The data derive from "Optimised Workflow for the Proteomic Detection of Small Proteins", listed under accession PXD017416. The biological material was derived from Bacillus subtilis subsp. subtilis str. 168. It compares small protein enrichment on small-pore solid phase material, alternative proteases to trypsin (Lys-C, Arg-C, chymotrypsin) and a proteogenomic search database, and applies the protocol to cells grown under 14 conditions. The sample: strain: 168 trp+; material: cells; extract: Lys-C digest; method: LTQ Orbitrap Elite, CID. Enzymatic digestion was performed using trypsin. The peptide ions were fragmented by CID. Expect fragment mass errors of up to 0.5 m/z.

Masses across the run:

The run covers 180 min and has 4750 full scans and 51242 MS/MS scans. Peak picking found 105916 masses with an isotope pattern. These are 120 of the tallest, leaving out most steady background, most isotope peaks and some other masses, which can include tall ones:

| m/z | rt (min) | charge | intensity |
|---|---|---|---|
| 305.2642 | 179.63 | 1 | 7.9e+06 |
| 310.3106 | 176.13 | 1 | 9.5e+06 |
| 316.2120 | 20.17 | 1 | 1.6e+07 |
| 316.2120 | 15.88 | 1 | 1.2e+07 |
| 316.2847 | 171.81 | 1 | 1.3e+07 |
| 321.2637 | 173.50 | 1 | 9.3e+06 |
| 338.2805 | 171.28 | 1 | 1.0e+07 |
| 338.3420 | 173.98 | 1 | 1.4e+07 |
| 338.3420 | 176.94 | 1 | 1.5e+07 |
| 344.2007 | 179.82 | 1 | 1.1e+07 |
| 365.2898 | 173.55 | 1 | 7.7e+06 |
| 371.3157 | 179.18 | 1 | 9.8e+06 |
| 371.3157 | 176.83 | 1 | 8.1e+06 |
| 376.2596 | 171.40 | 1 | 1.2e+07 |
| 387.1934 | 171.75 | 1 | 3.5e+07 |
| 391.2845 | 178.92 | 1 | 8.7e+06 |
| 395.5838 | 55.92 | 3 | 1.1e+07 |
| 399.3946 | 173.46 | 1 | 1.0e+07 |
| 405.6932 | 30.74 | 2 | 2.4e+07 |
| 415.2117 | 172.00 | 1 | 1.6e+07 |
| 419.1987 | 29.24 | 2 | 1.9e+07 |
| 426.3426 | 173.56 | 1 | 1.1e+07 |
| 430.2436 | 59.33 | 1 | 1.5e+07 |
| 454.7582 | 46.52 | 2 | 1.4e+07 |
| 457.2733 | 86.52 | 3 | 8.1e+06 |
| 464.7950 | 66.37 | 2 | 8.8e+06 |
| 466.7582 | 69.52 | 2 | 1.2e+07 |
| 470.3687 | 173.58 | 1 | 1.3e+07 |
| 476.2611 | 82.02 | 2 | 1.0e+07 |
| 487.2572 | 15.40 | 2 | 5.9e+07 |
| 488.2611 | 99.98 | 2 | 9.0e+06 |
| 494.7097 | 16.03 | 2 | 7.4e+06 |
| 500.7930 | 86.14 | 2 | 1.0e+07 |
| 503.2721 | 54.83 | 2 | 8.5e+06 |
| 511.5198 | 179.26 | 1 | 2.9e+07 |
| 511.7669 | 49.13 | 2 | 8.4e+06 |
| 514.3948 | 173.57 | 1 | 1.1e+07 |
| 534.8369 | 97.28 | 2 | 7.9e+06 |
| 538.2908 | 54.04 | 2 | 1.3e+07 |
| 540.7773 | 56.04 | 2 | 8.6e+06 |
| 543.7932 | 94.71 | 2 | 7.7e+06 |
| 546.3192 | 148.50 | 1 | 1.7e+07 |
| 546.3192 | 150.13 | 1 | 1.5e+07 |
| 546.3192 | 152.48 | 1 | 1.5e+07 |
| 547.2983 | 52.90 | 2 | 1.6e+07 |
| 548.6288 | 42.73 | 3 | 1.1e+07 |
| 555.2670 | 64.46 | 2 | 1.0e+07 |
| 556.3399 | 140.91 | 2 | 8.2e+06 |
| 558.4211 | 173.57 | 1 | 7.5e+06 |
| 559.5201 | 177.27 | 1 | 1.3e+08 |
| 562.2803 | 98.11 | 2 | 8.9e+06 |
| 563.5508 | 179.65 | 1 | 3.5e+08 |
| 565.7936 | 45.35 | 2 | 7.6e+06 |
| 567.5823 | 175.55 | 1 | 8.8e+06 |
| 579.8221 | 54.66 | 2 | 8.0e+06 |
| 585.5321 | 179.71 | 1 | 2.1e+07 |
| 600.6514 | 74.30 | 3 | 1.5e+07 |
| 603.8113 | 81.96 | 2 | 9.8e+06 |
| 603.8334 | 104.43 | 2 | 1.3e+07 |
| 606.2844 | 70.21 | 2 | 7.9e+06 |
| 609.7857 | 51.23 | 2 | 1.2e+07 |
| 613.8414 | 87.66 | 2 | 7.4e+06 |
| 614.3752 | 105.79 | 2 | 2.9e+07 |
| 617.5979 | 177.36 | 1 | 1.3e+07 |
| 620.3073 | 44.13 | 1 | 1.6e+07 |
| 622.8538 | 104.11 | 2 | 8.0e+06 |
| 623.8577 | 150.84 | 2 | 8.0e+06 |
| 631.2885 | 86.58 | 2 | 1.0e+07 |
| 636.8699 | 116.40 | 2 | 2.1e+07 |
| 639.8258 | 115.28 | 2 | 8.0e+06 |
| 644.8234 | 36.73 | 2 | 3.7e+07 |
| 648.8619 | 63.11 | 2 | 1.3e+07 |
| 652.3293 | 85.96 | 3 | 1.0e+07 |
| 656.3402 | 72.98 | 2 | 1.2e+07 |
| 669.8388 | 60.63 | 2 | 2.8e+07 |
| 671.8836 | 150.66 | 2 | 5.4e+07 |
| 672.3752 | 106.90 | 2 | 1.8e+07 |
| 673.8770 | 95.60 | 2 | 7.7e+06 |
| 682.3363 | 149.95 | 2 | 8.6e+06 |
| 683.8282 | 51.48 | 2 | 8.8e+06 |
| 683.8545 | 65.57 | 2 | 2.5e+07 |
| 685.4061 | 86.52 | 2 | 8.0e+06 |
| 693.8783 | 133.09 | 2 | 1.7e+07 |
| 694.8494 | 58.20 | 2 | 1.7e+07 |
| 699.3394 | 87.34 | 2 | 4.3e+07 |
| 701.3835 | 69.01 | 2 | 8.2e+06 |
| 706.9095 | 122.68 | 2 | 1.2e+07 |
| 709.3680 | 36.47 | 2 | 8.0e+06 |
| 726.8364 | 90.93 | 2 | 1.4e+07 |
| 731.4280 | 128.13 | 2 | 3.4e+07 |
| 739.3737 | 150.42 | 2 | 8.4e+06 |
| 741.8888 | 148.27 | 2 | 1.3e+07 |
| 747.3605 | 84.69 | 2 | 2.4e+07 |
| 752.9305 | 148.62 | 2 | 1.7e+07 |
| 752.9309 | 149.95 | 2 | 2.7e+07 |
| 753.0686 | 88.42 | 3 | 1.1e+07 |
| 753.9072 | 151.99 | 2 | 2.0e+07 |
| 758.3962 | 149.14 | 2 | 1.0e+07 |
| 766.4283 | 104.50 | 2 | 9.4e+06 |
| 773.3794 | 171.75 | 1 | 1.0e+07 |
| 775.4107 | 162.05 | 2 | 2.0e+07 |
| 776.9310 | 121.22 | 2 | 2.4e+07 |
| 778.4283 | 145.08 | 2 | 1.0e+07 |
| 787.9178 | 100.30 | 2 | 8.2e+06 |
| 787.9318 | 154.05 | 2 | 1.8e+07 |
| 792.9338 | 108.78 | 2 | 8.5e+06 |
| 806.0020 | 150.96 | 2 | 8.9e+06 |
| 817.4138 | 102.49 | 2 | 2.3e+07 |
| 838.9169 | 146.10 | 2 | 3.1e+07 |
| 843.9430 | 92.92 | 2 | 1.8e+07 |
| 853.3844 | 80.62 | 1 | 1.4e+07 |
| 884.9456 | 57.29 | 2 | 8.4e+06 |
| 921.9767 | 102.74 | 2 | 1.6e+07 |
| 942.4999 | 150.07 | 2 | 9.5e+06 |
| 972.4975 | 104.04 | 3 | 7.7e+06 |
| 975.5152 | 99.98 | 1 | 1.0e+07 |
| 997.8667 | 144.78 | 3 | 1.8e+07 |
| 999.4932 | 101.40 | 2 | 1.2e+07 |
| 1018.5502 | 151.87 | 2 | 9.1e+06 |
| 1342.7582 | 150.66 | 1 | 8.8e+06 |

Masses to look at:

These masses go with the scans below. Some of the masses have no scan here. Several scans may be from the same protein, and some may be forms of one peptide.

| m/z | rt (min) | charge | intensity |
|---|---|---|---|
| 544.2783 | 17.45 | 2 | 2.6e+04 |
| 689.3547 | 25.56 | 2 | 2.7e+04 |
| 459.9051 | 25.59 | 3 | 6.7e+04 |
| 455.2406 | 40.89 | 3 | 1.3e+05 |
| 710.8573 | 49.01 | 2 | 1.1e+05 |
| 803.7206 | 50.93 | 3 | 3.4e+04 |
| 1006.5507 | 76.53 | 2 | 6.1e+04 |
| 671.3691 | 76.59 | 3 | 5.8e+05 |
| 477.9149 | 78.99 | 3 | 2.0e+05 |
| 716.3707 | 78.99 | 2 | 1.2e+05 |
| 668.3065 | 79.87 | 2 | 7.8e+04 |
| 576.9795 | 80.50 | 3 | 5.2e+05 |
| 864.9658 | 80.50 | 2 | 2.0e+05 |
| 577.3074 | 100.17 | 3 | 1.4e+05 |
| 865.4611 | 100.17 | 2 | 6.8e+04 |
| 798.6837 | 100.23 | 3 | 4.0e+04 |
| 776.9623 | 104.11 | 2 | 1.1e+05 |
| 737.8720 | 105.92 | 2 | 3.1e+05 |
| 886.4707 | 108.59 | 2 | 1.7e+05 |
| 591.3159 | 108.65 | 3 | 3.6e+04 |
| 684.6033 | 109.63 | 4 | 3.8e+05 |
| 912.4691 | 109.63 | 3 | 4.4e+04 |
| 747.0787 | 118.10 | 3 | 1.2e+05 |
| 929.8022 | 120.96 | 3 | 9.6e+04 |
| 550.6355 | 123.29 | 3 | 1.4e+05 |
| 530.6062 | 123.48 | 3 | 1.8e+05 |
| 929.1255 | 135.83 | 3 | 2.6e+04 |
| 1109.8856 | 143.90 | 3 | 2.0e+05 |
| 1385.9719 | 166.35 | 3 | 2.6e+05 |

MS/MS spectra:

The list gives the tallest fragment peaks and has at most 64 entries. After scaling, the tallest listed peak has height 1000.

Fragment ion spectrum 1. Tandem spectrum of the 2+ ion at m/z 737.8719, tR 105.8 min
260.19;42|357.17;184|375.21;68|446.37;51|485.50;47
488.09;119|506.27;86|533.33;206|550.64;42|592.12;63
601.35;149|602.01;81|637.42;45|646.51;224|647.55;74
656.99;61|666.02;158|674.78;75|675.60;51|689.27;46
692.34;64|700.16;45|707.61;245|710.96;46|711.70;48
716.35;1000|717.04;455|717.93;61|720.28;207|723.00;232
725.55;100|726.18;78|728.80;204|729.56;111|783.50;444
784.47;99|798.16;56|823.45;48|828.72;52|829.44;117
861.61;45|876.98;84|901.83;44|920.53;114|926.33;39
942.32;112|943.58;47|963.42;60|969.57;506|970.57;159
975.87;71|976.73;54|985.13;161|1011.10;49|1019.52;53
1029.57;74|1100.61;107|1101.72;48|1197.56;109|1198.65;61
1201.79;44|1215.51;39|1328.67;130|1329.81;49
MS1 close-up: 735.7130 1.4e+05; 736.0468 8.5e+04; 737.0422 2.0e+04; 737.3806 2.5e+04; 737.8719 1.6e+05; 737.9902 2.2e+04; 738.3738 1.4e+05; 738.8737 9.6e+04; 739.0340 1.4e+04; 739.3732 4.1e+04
Potential peptides:
* [Carbamyl]-TETMWHLSSVIK: fairly high
Peaks accounted for: y2 (260.19); b3-H2O (357.17); b3 (375.21); y4 (446.37); y8(2+) (485.50); b4-H2O (488.09); b4 (506.27); y5 (533.33); y10(2+) (601.35); y6 (646.51); y6 iso1 (647.55); y11(2+) (666.02); b5 (692.34); p-H2O(2+) (728.80); y7 (783.50); y7 iso1 (784.47); b6 (829.44); b7 (942.32); y8 (969.57); y8 iso1 (970.57); b8 (1029.57); y9 (1100.61); y9 iso1 (1101.72); b10-H2O (1197.56); b10-H2O iso1 (1198.65); y10 (1201.79); b10 (1215.51); b11 (1328.67); b11 iso1 (1329.81)

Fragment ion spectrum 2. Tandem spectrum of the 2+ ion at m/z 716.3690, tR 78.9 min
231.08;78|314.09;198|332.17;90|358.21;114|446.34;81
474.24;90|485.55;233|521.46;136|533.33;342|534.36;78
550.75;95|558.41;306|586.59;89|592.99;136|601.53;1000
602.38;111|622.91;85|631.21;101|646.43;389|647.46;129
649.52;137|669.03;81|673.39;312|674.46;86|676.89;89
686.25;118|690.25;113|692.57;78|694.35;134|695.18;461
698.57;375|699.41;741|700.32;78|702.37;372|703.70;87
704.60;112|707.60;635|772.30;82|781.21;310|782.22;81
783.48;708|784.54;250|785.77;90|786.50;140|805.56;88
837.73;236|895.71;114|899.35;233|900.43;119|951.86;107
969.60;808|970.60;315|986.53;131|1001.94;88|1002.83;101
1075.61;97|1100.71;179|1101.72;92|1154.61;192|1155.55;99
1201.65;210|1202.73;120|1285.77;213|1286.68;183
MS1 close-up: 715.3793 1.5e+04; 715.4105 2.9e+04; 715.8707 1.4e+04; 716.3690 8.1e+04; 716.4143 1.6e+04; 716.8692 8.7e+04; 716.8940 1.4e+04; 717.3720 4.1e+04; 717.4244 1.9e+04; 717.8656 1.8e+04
Relative to scan 1, the neutral mass is about 43.01 Da lighter. Shared peaks include scan 1's y5, y6, y7, y8, y8(2+), y9, y10 and y10(2+). Moved by the same mass: scan 1's b3 to 332.17, b7 to 899.35, b8 to 986.53, b11 to 1285.77.
Potential peptides:
* TETMWHLSSVIK: high
Peaks accounted for: b2 (231.08); b3-H2O (314.09); b3 (332.17); y4 (446.34); y8(2+) (485.55); y5 (533.33); y5 iso1 (534.36); y9(2+) (550.75); y10(2+) (601.53); b5-H2O (631.21); y6 (646.43); y6 iso1 (647.46); p-H2O(2+) (707.60); y7 (783.48); y7 iso1 (784.54); b7 (899.35); b7 iso1 (900.43); y8 (969.60); y8 iso1 (970.60); b8 (986.53); y9 (1100.71); y9 iso1 (1101.72); b10-H2O (1154.61); b10-H2O iso1 (1155.55); y10 (1201.65); y10 iso1 (1202.73); b11 (1285.77); b11 iso1 (1286.68)

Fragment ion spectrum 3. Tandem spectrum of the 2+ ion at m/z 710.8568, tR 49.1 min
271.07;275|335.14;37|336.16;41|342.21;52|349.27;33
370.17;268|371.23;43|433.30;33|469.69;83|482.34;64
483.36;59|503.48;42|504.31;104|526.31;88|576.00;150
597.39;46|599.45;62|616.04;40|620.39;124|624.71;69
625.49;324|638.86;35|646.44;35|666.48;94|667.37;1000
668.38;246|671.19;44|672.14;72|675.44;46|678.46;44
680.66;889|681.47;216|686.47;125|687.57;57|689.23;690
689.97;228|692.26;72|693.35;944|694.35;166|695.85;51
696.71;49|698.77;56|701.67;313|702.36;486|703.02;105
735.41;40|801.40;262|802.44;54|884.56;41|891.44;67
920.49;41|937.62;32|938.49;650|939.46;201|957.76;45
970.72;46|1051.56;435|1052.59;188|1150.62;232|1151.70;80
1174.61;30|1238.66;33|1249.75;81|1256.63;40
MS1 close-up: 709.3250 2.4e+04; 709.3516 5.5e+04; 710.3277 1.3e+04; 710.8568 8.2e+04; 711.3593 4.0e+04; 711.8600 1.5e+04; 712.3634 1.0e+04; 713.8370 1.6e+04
Potential peptides:
* [Carbamyl]-QVVLHDSSYTTK: fairly high
Peaks accounted for: b2 (271.07); a3 (342.21); y3 (349.27); b3 (370.17); b3 iso1 (371.23); y8(2+) (469.69); b4 (483.36); y9(2+) (526.31); y10(2+) (576.00); y5 (599.45); b5 (620.39); y11(2+) (625.49); y6 (686.47); y6 iso1 (687.57); p-H2O(2+) (701.67); b6 (735.41); y7 (801.40); y7 iso1 (802.44); b8-H2O (891.44); y8-H2O (920.49); y8 (938.49); y8 iso1 (939.46); y9 (1051.56); y9 iso1 (1052.59); y10 (1150.62); y10 iso1 (1151.70); y11 (1249.75); b11-H2O (1256.63)

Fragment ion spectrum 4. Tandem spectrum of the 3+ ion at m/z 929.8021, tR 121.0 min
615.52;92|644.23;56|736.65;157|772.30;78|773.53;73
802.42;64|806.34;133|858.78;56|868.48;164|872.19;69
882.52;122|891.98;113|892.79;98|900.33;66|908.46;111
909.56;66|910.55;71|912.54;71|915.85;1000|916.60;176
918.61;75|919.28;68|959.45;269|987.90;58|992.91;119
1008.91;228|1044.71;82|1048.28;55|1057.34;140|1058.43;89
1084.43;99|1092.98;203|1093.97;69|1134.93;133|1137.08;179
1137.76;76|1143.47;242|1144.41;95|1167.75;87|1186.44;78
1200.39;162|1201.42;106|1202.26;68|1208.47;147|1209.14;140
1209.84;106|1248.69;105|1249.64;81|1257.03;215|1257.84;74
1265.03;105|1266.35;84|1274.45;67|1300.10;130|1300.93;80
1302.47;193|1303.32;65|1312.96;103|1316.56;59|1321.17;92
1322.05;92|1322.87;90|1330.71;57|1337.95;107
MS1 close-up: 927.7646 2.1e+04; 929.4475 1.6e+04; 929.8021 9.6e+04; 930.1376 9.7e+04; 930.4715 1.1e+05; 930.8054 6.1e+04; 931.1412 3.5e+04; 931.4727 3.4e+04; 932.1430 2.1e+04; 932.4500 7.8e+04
Potential peptides:
* [Carbamyl]-AAGEMTAEQLRDIENQEITRIVEK: low
Peaks accounted for: y10(2+) (615.52); y5 (644.23); y12(2+) (736.65); y20(3+) (806.34); y14(2+) (872.19); y23(3+) or b16-H2O(2+) (891.98); y16(2+) (992.91); y17(2+) (1057.34); y18(2+) (1092.98); y19(2+) (1143.47); b22(2+) (1257.03); b12 (1316.56); b23(2+) (1321.17)

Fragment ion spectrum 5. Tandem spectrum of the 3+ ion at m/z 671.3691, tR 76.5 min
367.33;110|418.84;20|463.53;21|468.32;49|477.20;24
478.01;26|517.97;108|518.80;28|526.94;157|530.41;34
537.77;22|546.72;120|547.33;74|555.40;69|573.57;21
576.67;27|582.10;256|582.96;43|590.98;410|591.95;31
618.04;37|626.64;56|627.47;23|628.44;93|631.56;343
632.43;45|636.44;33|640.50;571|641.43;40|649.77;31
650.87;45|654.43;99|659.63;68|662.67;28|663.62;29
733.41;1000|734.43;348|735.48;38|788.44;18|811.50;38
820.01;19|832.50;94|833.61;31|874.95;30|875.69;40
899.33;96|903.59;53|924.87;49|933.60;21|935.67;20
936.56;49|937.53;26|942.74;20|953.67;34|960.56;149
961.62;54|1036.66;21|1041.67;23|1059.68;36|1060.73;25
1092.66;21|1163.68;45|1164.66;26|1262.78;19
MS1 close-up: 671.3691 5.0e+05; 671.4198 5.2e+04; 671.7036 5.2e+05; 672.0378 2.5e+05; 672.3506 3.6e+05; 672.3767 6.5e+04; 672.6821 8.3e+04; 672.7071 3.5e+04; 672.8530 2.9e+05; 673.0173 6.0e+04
Potential peptides:
* QSGQSRPLVVGAVPFDQVK: high
Peaks accounted for: y6(2+) (367.33); b10-H2O(2+) (517.97); b10(2+) (526.94); y10(2+) (530.41); b11-H2O(2+) or b11-NH3(2+) (546.72); b11(2+) (555.40); b12-H2O(2+) (582.10); b12(2+) (590.98); b13-H2O(2+) (631.56); b13(2+) (640.50); y6 (733.41); y6 iso1 (734.43); y7 (832.50); y7 iso1 (833.61); y17(2+) (899.33); y8 (903.59); b9 (953.67); y9 (960.56); y9 iso1 (961.62); y10 (1059.68); y10 iso1 (1060.73)

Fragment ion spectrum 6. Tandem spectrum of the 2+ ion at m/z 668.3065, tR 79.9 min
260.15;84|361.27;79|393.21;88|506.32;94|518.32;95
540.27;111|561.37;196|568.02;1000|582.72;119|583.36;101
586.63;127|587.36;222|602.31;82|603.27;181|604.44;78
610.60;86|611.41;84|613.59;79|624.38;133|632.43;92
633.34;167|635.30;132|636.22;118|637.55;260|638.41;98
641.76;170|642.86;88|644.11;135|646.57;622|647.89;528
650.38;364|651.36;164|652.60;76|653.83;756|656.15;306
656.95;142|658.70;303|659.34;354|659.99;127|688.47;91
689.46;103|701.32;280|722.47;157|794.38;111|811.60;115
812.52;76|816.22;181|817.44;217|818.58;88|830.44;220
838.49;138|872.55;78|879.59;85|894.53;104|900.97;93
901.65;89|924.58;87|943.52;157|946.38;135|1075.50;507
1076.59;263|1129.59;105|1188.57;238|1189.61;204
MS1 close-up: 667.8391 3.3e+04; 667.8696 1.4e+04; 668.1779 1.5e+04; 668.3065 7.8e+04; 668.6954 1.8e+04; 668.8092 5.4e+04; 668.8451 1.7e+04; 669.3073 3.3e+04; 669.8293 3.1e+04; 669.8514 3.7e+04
Potential peptides:
* [Carbamyl]-YGELENPEDVK: low
Peaks accounted for: y3 (361.27); b3 (393.21); b4 (506.32); y5 (587.36); b5 (635.30); p-H2O(2+) (659.34); y6 (701.32); y7 (830.44); y8 (943.52); y10 (1129.59)

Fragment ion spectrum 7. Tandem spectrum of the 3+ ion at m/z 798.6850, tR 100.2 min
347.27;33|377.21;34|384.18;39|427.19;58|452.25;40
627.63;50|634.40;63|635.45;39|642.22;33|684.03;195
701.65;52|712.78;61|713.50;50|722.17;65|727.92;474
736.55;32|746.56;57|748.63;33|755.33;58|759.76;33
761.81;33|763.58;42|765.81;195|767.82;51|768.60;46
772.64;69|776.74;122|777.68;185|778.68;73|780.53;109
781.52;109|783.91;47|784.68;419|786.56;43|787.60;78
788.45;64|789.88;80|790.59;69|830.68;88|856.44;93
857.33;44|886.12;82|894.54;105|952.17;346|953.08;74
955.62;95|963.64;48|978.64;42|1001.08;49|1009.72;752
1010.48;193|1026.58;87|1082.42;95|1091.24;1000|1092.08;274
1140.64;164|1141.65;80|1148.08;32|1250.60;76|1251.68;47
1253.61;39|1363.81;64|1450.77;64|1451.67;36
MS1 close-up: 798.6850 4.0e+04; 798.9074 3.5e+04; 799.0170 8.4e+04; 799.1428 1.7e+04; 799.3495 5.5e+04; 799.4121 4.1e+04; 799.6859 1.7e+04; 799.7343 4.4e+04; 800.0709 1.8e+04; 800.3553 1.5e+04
Potential peptides:
* [Carbamyl]-GIYDDQEEYFHDMAQAYKK: medium
Peaks accounted for: b3 (377.21); y17(3+) (727.92); y12(2+) (765.81); y13(2+) (830.68); y14(2+) (894.54); y15(2+) (952.17); y16(2+) (1009.72); y17-NH3(2+) or y17-H2O(2+) (1082.42); y17(2+) (1091.24)

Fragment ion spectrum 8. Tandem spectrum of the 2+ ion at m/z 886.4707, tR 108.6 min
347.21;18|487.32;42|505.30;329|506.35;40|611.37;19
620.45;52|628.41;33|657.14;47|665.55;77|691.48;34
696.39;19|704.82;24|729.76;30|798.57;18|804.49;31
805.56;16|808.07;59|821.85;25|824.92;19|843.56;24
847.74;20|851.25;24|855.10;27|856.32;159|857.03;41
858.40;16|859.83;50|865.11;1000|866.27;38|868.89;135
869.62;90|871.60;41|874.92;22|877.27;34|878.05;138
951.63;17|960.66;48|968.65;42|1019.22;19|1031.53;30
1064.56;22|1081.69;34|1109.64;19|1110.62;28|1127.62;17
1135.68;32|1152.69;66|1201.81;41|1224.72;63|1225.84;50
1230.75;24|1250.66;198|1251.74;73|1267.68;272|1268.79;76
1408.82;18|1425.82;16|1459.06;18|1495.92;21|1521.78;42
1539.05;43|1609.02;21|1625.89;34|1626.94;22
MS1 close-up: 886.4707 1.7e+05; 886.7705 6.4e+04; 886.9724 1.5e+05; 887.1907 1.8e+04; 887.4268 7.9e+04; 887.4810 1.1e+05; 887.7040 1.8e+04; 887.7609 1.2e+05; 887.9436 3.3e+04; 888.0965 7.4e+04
Potential peptides:
* [Carbamyl]-NGVEQGLARIADGTLSK: fairly high
Peaks accounted for: y5-H2O (487.32); y5 (505.30); y5 iso1 (506.35); b6-NH3 (611.37); y6 (620.45); b6 (628.41); y13(2+) (665.55); y7 (691.48); y8 (804.49); y8 iso1 (805.56); y16(2+) (808.07); y9 (960.66); b9 (968.65); y10 (1031.53); b10-NH3 (1064.56); b10 (1081.69); b11-NH3 (1135.68); b11 (1152.69); y12 (1201.81); b12-NH3 (1250.66); b12-NH3 iso1 (1251.74); b12 (1267.68); b12 iso1 (1268.79); b14-NH3 (1408.82); b14 (1425.82); b15-NH3 (1521.78); b15 (1539.05); b16-NH3 (1609.02); b16 (1625.89); b16 iso1 (1626.94)

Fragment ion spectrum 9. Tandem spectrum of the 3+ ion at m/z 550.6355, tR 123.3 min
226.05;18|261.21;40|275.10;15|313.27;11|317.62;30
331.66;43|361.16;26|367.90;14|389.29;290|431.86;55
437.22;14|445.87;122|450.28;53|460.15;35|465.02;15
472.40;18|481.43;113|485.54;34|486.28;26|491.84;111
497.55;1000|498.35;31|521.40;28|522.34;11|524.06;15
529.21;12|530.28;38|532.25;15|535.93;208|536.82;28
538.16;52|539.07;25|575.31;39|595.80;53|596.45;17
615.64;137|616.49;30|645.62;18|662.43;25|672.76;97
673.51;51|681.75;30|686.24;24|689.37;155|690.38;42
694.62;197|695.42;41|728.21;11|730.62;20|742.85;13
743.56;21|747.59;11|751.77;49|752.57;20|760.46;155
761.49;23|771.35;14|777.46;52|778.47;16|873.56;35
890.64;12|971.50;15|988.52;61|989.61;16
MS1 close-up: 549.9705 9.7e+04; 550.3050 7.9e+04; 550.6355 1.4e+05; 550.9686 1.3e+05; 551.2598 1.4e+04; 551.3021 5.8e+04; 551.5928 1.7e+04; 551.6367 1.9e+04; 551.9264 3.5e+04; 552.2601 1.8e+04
Potential peptides:
* [Carbamyl]-LRHVIDIANDVWR: fairly high
Peaks accounted for: y2 (361.16); b6(2+) (389.29); b7(2+) (445.87); b3 (450.28); b8(2+) (481.43); a4 (521.40); y4 (575.31); b10(2+) (595.80); b5 (662.43); y5 (689.37); y5 iso1 (690.38); y6 (760.46); y6 iso1 (761.49); b6 (777.46); b6 iso1 (778.47); y8 (988.52); y8 iso1 (989.61)

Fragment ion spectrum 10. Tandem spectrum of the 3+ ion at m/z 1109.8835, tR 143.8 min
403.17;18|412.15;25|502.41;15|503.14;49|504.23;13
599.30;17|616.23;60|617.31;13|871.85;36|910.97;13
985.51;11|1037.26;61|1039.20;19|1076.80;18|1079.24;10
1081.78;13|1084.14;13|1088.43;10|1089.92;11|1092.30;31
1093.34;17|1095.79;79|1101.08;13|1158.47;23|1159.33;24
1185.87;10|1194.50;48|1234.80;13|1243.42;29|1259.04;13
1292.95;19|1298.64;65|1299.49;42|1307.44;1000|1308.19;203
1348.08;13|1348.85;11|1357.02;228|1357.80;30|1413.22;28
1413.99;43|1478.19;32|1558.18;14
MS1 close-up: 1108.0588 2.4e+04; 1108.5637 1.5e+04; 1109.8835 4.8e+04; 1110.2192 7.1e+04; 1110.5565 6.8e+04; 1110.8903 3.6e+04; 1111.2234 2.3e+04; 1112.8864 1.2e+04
Potential peptides:
* [Carbamyl]-GIC[Carbamidomethyl]EIVPEADGQNQMETLSGRIAEALRQAK: very low
Peaks accounted for: b4 (503.14); b4 iso1 (504.23); b5 (616.23); b5 iso1 (617.31); y24(3+) (871.85); y21(2+) (1158.47); y24(2+) (1307.44); b25(2+) or y25(2+) (1357.02); y26(2+) (1413.22); y27(2+) (1478.19)

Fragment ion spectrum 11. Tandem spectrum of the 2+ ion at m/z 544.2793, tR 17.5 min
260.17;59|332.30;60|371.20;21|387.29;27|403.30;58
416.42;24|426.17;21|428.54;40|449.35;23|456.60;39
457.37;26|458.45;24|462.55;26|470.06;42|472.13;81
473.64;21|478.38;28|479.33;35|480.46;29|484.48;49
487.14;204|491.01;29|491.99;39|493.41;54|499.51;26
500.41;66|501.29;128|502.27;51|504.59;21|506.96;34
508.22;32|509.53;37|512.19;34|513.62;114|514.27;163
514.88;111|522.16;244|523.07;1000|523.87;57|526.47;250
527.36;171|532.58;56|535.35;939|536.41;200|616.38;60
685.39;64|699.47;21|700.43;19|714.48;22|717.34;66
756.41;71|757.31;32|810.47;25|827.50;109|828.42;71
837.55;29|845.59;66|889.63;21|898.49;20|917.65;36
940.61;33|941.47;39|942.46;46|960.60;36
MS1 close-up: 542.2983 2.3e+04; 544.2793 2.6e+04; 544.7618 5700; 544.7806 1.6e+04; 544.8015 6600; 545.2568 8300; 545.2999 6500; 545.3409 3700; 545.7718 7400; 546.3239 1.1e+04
Potential peptides:
* [Carbamyl]-AQQTNVAGQK: fairly high
Peaks accounted for: y3 (332.30); b3 (371.20); y4 (403.30); b4 (472.13); y9(2+) (487.14); p-H2O(2+) (535.35); y6 (616.38); b6 (685.39); y7-H2O (699.47); y7 (717.34); b7 (756.41); b7 iso1 (757.31); y8-H2O (827.50); y8 (845.59); b9 (941.47)

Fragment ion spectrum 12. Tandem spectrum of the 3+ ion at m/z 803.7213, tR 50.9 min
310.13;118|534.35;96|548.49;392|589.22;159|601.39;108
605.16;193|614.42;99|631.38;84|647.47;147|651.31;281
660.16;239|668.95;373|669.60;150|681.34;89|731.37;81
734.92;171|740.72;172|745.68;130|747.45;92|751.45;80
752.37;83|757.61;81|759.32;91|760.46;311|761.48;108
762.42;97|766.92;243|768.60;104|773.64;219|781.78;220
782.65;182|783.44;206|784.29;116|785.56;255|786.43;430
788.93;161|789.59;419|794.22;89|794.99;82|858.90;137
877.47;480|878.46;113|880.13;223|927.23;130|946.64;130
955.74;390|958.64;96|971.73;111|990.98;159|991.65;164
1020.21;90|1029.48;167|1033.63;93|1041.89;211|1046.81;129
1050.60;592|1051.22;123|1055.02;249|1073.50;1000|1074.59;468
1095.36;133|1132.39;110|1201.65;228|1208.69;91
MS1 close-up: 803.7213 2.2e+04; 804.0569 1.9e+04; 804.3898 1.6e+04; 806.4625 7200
Potential peptides:
* [Carbamyl]-EQQAGHTYHIKPVPEPEDYK: medium
Peaks accounted for: y2 (310.13); b9(2+) (548.49); y10(2+) (601.39); b10(2+) (605.16); y5 (651.31); b11(2+) (668.95); b13(2+) (766.92); y7 (877.47); y7 iso1 (878.46); b15(2+) (880.13); y15(2+) (927.23); y16(2+) (955.74); y17(2+) (990.98); b18(2+) (1050.60); y18(2+) (1055.02); y9 (1073.50); y9 iso1 (1074.59); b9 (1095.36); b19(2+) (1132.39); y10 (1201.65); b10 (1208.69)

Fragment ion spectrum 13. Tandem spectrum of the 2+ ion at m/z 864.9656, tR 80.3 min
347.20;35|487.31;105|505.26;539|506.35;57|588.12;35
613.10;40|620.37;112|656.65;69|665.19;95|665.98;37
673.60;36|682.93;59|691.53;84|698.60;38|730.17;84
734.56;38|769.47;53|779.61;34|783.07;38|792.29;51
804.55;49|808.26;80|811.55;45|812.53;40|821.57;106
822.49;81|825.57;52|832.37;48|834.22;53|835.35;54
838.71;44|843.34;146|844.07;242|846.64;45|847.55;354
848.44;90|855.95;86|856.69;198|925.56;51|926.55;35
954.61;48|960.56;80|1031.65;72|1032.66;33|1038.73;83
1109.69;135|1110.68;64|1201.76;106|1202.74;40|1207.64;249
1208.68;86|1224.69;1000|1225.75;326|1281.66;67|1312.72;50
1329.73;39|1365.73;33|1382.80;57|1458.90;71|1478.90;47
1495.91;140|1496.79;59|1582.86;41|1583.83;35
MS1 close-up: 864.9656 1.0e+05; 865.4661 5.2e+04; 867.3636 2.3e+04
Compared with scan 8, the neutral mass is about 43.01 Da lighter. The peaks in common include scan 8's y5, y6, y7, y8, y9, y10, y12 and y16(2+). Shifted by that mass: scan 8's b9 to 925.56, b10 to 1038.73, b11 to 1109.69, b12 to 1224.69, b14 to 1382.80.
Potential peptides:
* NGVEQGLARIADGTLSK: high
Peaks accounted for: y3 (347.20); y5-H2O (487.31); y5 (505.26); y5 iso1 (506.35); y6 (620.37); y7 (691.53); y14(2+) (730.17); b8 (769.47); y15(2+) (779.61); y8 (804.55); y16(2+) (808.26); p-H2O(2+) (855.95); b9 (925.56); b9 iso1 (926.55); y9 (960.56); y10 (1031.65); y10 iso1 (1032.66); b10 (1038.73); b11 (1109.69); b11 iso1 (1110.68); y12 (1201.76); y12 iso1 (1202.74); b12-NH3 (1207.64); b12-NH3 iso1 (1208.68); b12 (1224.69); b12 iso1 (1225.75); b13 (1281.66); y13-NH3 (1312.72); y13 (1329.73); b14-NH3 (1365.73); b14 (1382.80); y14 (1458.90); b15-NH3 (1478.90); b15 (1495.91); b15 iso1 (1496.79); b16 (1582.86); b16 iso1 (1583.83)

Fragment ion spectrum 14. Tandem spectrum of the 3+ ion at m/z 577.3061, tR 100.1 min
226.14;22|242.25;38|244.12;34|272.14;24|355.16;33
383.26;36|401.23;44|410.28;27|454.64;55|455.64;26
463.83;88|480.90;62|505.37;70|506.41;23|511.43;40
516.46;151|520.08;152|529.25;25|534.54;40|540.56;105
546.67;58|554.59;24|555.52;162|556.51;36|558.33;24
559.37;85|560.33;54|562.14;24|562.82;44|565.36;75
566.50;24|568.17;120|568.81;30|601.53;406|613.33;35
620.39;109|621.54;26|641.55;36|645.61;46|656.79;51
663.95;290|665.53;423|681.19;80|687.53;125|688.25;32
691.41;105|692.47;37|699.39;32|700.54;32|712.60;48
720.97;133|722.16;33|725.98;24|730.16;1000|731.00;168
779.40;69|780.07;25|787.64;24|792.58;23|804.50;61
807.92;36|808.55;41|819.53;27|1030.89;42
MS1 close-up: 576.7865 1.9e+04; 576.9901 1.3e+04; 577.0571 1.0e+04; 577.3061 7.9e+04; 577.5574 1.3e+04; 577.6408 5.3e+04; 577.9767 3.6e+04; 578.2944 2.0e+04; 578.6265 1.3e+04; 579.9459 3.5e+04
Compared with scan 13, the neutral mass is about 0.98 Da heavier. Shared peaks include scan 13's y5, y6, y7, y8 and y14(2+).
Potential peptides:
* N[Deamidated]GVEQGLARIADGTLSK: high
Peaks accounted for: b3 (272.14); b4 (401.23); b9(2+) (463.83); y5 (505.37); y5 iso1 (506.41); y10(2+) (516.46); y15(3+) or b10(2+) (520.08); b5 (529.25); b6-H2O (568.17); y12(2+) (601.53); b12(2+) (613.33); y6 (620.39); y6 iso1 (621.54); y13(2+) (665.53); y7 (691.41); b7 (699.39); y14-H2O(2+) (720.97); y14(2+) (730.16); b16(2+) (792.58); y8 (804.50)

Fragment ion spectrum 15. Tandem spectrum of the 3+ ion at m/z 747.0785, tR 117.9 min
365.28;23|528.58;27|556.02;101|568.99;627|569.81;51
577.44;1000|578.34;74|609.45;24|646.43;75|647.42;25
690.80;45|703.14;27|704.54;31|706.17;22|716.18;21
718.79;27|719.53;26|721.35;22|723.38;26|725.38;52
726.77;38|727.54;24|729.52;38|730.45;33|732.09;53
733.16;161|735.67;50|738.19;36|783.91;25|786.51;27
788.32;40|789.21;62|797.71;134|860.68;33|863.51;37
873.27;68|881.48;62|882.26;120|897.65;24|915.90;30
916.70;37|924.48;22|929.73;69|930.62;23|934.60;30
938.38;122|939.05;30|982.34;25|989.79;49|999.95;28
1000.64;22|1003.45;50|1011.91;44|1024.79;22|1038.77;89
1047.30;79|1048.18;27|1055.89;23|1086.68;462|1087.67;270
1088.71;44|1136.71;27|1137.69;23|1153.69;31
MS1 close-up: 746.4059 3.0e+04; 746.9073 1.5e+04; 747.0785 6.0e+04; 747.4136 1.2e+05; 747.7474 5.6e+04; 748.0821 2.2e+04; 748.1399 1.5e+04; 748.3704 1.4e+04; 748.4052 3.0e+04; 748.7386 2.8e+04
Potential peptides:
* [Carbamyl]-GREVVRALGGDPETLPAIFAK: medium
Peaks accounted for: y3 (365.28); b11(2+) (577.44); y6 (646.43); y6 iso1 (647.42); b15(2+) (797.71); y8 (860.68); b18(2+) (938.38); y9 (989.79); b10 (1038.77); y10 (1086.68); y10 iso1 (1087.67); b11 (1153.69)

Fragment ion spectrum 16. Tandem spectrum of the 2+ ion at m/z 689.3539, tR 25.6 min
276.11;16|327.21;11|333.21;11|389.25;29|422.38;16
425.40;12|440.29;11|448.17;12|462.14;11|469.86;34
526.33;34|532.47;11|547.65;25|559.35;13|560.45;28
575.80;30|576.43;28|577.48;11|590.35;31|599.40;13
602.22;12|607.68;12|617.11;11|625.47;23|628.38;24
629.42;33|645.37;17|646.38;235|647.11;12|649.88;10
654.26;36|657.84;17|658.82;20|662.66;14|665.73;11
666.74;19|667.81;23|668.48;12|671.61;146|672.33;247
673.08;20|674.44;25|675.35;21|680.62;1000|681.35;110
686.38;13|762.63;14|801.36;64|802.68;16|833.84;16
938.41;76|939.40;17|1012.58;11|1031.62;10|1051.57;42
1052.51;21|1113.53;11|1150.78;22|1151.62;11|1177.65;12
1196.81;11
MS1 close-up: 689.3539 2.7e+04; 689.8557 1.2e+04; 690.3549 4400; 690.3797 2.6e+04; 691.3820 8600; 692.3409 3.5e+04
Compared with scan 3, the neutral mass is about 43.01 Da lighter. The peaks in common include scan 3's y7, y8, y8(2+), y9, y9(2+), y10, y10(2+) and y11(2+).
Potential peptides:
* QVVLHDSSYTTK: high
Peaks accounted for: y8(2+) (469.86); y9(2+) (526.33); b5-NH3 (560.45); y10(2+) (575.80); y11(2+) (625.47); b6-H2O (674.44); p-H2O(2+) (680.62); y7 (801.36); y8 (938.41); y8 iso1 (939.40); y9 (1051.57); y9 iso1 (1052.51); y10 (1150.78); y10 iso1 (1151.62)

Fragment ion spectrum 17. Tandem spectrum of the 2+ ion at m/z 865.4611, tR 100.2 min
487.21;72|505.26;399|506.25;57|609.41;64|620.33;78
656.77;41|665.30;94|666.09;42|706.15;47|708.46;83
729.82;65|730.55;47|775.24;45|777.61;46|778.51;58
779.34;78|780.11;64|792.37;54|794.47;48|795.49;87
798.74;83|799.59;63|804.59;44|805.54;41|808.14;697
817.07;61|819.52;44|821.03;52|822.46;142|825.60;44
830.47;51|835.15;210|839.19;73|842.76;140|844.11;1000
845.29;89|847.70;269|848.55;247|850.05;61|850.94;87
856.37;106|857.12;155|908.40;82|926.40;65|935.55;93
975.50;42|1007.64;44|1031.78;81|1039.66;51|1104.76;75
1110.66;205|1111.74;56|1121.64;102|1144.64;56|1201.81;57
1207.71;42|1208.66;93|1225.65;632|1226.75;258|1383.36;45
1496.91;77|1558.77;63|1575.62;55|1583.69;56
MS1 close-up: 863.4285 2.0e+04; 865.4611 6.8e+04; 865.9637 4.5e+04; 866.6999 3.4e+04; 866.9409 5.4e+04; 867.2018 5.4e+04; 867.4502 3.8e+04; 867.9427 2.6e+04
The same neutral mass as scan 14, in a different charge state and at about the same time. Shared peaks include that scan's y5, y6, y8 and y13(2+).
Potential peptides:
* N[Deamidated]GVEQGLARIADGTLSK: fairly high
Peaks accounted for: y5 (505.26); y5 iso1 (506.25); y6 (620.33); y13(2+) (665.30); y8 (804.59); y16(2+) (808.14); p-H2O(2+) (856.37); b9-H2O (908.40); b9 (926.40); y10 (1031.78); b10 (1039.66); b11 (1110.66); b11 iso1 (1111.74); y11 (1144.64); y12 (1201.81); b12-H2O (1207.71); b12-NH3 (1208.66); b12 (1225.65); b12 iso1 (1226.75); b15 (1496.91); b16 (1583.69)

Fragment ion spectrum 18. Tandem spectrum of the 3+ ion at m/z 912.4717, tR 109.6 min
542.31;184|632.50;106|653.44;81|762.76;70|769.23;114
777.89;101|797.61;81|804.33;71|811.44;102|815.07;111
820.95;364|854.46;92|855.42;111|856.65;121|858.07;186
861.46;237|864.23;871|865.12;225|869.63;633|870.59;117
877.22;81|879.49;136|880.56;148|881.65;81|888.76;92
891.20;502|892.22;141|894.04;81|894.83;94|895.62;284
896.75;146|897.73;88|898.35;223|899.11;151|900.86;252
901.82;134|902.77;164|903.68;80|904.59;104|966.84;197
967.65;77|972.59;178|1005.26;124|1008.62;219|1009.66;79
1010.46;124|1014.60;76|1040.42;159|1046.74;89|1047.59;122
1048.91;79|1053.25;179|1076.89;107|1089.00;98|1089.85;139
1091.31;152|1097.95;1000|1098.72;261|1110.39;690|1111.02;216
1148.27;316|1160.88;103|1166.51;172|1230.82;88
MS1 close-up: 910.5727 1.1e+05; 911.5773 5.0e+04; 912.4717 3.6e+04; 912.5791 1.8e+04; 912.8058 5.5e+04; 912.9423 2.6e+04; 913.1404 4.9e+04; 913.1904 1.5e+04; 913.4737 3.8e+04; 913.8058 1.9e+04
Potential peptides:
* [Carbamyl]-AARLVVPEEVRWSGPLQFDHEEK: medium
Peaks accounted for: y4 (542.31); b11(2+) (632.50); b6 (653.44); b13(2+) (769.23); b14(2+) (797.61); y6 (804.33); y13(2+) (815.07); b21(3+) (820.95); b8-H2O (861.46); y14(2+) or b22(3+) (864.23); b8 (879.49); b16(2+) (902.77); b17(2+) (966.84); b9 (1008.62); b9 iso1 (1009.66); b19(2+) (1097.95); b21(2+) (1230.82)

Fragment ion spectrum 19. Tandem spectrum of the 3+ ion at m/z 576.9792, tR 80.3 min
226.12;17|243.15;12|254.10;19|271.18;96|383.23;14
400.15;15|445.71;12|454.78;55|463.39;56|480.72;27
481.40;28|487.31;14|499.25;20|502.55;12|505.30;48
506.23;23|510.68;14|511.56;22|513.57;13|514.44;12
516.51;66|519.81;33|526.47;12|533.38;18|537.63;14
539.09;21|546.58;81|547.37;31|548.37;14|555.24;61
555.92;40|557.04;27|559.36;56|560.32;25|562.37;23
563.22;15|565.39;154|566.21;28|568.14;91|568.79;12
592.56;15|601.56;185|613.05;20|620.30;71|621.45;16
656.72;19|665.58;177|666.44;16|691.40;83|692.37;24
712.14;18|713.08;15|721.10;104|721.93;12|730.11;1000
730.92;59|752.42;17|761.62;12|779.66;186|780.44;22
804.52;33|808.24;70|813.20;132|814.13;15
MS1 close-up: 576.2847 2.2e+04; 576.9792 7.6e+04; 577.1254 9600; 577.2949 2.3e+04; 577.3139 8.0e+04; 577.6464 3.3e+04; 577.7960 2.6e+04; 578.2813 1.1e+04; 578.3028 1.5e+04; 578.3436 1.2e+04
The same neutral mass as scan 13, at another charge and at about the same time. The peaks in common include that scan's y5, y6, y7, y8, y14(2+) and y15(2+).
Potential peptides:
* NGVEQGLARIADGTLSK: high
Peaks accounted for: b3 (271.18); b9(2+) (463.39); y9(2+) (480.72); y5 (505.30); y10(2+) (516.51); b10(2+) (519.81); b11-H2O(2+) (546.58); b11(2+) (555.24); y12(2+) (601.56); b12(2+) (613.05); y6 (620.30); y6 iso1 (621.45); y13(2+) (665.58); y7 (691.40); y7 iso1 (692.37); y14-H2O(2+) (721.10); y14(2+) (730.11); y15(2+) (779.66); y8 (804.52)

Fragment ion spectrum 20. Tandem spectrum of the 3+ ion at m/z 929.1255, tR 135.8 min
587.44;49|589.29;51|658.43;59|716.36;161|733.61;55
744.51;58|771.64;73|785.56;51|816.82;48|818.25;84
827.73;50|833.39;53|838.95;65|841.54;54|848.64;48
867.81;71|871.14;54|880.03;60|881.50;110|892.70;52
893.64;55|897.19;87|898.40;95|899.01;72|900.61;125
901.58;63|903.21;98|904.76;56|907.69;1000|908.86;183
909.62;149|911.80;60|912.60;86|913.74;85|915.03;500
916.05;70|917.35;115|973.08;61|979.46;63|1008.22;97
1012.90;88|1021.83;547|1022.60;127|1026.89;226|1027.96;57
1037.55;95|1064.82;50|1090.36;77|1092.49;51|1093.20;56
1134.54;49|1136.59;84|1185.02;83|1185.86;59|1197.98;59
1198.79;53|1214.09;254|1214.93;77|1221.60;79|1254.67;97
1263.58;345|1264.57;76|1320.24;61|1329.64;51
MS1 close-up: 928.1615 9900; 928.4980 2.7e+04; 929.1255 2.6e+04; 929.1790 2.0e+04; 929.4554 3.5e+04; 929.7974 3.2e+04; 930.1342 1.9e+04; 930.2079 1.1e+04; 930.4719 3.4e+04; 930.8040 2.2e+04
Potential peptides:
* [Carbamyl]-LDFTSHPALGDYQFLHEIAGNATPK: medium
Peaks accounted for: y6 (587.44); y7 (658.43); a6 (716.36); b6 (744.51); y8 (771.64); b7 (841.54); y9 (900.61); y9 iso1 (901.58); b8 (912.60); y18(2+) (973.08); b17(2+) (1008.22); y19(2+) (1021.83); y10 (1037.55); y20(2+) (1090.36); b24(2+) (1320.24)

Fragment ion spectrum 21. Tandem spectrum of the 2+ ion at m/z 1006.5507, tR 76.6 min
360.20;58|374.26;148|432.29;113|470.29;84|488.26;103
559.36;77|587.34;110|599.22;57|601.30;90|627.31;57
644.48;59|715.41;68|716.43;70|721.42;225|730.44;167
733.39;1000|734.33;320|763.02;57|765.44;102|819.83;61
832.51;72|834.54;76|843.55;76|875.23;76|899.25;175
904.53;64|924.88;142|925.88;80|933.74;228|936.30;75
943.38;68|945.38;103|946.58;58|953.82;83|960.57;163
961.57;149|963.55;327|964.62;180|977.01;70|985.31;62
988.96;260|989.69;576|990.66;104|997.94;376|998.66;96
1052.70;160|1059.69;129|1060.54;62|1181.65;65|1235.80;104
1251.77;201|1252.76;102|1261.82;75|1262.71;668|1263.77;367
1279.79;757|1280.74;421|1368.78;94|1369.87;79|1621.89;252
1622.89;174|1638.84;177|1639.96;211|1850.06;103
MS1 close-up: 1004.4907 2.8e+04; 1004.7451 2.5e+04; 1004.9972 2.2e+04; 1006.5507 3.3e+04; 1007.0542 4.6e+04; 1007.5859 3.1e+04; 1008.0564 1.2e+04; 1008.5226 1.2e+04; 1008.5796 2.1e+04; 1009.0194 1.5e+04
The same neutral mass as scan 5, in a different charge state and at about the same time. Shared peaks include that scan's y6, y7, y9, y10 and y17(2+).
Potential peptides:
* QSGQSRPLVVGAVPFDQVK: high
Peaks accounted for: y3 (374.26); b5-H2O (470.29); b5 (488.26); b6-NH3 (627.31); b6 (644.48); y6-H2O (715.41); y6-NH3 (716.43); y6 (733.39); y6 iso1 (734.33); y14(2+) (763.02); y7 (832.51); y17(2+) (899.25); b18(2+) or y18-H2O(2+) (933.74); y9-NH3 (943.38); y9 (960.57); p-H2O(2+) (997.94); b10 (1052.70); y10 (1059.69); y10 iso1 (1060.54); a13 (1251.77); b13-H2O (1261.82); b13-NH3 (1262.71); b13-NH3 iso1 (1263.77); b13 (1279.79); b13 iso1 (1280.74); y13 (1368.78); y13 iso1 (1369.87); b16-NH3 (1621.89); b16-NH3 iso1 (1622.89); b16 (1638.84); b16 iso1 (1639.96)

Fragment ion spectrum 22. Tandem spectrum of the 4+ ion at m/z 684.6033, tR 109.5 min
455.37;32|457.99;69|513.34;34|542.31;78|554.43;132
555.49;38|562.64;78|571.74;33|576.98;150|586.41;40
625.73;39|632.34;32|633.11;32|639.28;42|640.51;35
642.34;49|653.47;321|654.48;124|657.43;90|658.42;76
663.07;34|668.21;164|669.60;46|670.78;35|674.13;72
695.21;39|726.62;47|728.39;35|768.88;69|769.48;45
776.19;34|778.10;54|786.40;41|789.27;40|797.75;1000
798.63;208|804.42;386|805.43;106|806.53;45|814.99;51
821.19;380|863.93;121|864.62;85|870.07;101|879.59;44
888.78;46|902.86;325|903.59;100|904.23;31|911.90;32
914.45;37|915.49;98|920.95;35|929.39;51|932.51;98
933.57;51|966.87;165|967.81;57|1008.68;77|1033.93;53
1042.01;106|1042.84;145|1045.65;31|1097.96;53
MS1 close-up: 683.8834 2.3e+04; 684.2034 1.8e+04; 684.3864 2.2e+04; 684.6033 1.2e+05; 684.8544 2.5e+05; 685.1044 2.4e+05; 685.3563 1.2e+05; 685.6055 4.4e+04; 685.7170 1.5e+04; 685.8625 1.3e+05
Potential peptides:
* [Carbamyl]-AARLVVPEEVRWSGPLQFDHEEK: medium
Peaks accounted for: b4 (455.37); y4 (542.31); b5 (554.43); b5 iso1 (555.49); y14(3+) (576.98); b6 (653.47); b6 iso1 (654.48); y5 (657.43); y6-H2O (786.40); b14(2+) (797.75); y6 (804.42); y6 iso1 (805.43); y13(2+) (814.99); b21(3+) (821.19); y14(2+) (864.62); b8 (879.59); b16(2+) (902.86); y7-H2O (914.45); y7-NH3 (915.49); y7 (932.51); y7 iso1 (933.57); b17(2+) (966.87); b9 (1008.68); y17(2+) (1042.01); y8 (1045.65)

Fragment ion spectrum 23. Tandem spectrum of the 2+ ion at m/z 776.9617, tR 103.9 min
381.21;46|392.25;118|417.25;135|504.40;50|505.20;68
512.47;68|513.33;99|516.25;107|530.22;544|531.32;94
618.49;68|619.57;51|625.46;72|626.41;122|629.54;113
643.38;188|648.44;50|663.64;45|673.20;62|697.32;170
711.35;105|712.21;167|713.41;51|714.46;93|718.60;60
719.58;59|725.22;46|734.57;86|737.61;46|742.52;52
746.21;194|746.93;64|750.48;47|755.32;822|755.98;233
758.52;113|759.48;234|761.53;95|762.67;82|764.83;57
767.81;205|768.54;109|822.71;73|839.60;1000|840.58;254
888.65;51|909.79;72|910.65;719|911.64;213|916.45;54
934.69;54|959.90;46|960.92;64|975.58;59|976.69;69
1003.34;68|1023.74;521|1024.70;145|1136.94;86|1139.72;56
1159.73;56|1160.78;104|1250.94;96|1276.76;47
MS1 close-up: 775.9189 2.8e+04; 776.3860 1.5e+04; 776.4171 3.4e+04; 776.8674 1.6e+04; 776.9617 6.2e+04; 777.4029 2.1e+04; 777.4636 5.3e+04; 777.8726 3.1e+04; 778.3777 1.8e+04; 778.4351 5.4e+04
Potential peptides:
* [Carbamyl]-STANLLAPIIVNRK: fairly high
Peaks accounted for: b4 or y3 (417.25); b5-NH3 (513.33); y4 (516.25); b5 (530.22); b5 iso1 (531.32); b6-H2O (625.46); b6-NH3 (626.41); y5 (629.54); b6 (643.38); b7-NH3 (697.32); y13(2+) (712.21); b7 (714.46); y6 (742.52); p-H2O(2+) (767.81); y7 (839.60); y7 iso1 (840.58); y8 (910.65); y8 iso1 (911.64); y9 (1023.74); y9 iso1 (1024.70); y10 (1136.94); y11 (1250.94)

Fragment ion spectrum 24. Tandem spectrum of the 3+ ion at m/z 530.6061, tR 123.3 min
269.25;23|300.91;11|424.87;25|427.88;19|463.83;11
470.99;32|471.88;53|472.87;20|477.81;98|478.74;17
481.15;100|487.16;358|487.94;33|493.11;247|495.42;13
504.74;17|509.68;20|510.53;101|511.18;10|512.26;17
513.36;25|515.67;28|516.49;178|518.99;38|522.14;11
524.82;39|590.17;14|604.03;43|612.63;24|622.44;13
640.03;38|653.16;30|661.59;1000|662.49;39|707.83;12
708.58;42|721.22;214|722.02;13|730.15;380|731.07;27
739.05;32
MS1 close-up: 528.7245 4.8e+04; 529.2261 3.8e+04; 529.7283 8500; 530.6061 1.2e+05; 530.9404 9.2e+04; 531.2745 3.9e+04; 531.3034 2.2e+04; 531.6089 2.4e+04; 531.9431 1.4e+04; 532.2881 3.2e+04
Potential peptides: no peptide assigned

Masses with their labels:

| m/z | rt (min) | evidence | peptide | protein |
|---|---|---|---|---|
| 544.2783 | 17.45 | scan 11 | [Carbamyl]-AQQTNVAGQK | yxjH |
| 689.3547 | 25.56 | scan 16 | QVVLHDSSYTTK | fliW |
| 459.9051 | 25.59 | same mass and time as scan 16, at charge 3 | QVVLHDSSYTTK | fliW |
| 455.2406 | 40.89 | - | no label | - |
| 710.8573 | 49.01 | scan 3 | [Carbamyl]-QVVLHDSSYTTK | fliW |
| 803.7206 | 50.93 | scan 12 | [Carbamyl]-EQQAGHTYHIKPVPEPEDYK (uncertain) | dhbC, if the peptide is right |
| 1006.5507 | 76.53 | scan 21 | QSGQSRPLVVGAVPFDQVK | dhbC |
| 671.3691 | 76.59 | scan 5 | QSGQSRPLVVGAVPFDQVK | dhbC |
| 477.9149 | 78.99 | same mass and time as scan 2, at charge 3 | TETMWHLSSVIK | dhbC |
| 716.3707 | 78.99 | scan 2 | TETMWHLSSVIK | dhbC |
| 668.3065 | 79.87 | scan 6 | [Carbamyl]-YGELENPEDVK (only a guess) | yxjH, if the peptide is right |
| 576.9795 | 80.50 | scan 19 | NGVEQGLARIADGTLSK | dhbC |
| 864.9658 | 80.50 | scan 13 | NGVEQGLARIADGTLSK | dhbC |
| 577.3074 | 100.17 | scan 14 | N[Deamidated]GVEQGLARIADGTLSK | dhbC |
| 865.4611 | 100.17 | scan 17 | N[Deamidated]GVEQGLARIADGTLSK | dhbC |
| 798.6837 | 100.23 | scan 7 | [Carbamyl]-GIYDDQEEYFHDMAQAYKK (uncertain) | yxjH, if the peptide is right |
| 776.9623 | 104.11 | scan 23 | [Carbamyl]-STANLLAPIIVNRK | fliW |
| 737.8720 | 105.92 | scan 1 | [Carbamyl]-TETMWHLSSVIK | dhbC |
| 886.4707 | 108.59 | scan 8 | [Carbamyl]-NGVEQGLARIADGTLSK | dhbC |
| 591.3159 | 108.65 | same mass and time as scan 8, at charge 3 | [Carbamyl]-NGVEQGLARIADGTLSK | dhbC |
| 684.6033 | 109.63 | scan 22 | [Carbamyl]-AARLVVPEEVRWSGPLQFDHEEK (uncertain) | dhbC, if the peptide is right |
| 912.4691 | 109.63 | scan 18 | [Carbamyl]-AARLVVPEEVRWSGPLQFDHEEK (uncertain) | dhbC, if the peptide is right |
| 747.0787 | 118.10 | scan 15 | [Carbamyl]-GREVVRALGGDPETLPAIFAK (uncertain) | yxjH, if the peptide is right |
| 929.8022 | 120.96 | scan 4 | [Carbamyl]-AAGEMTAEQLRDIENQEITRIVEK (uncertain) | yxjH, if the peptide is right |
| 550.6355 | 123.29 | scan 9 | [Carbamyl]-LRHVIDIANDVWR | yxjH |
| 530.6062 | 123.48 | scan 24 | no label | - |
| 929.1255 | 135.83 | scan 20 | [Carbamyl]-LDFTSHPALGDYQFLHEIAGNATPK (uncertain) | yxjH, if the peptide is right |
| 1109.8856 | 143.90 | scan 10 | [Carbamyl]-GIC[Carbamidomethyl]EIVPEADGQNQMETLSGRIAEALRQAK (only a guess) | dhbC, if the peptide is right |
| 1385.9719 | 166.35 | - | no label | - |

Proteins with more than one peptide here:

- Scans 1, 2, 5, 8, 13, 14, 17, 19 and 21: 3 peptides of Isochorismate synthase DhbC (dhbC, P45744). These scans cover residues 67-85, 129-145 and 275-286 of its 398 residues. Scans 10, 12, 18 and 22 may belong here too.
- Scans 3, 16 and 23: 2 peptides of Flagellar assembly factor FliW (fliW, P96503). These scans cover residues 105-118 and 124-135 of its 143 residues.
- Scans 9 and 11: 2 peptides of Uncharacterized protein YxjH (yxjH, P42319). These scans cover residues 2-11 and 365-377 of its 377 residues. Scans 4, 6, 7, 15 and 20 may belong here too.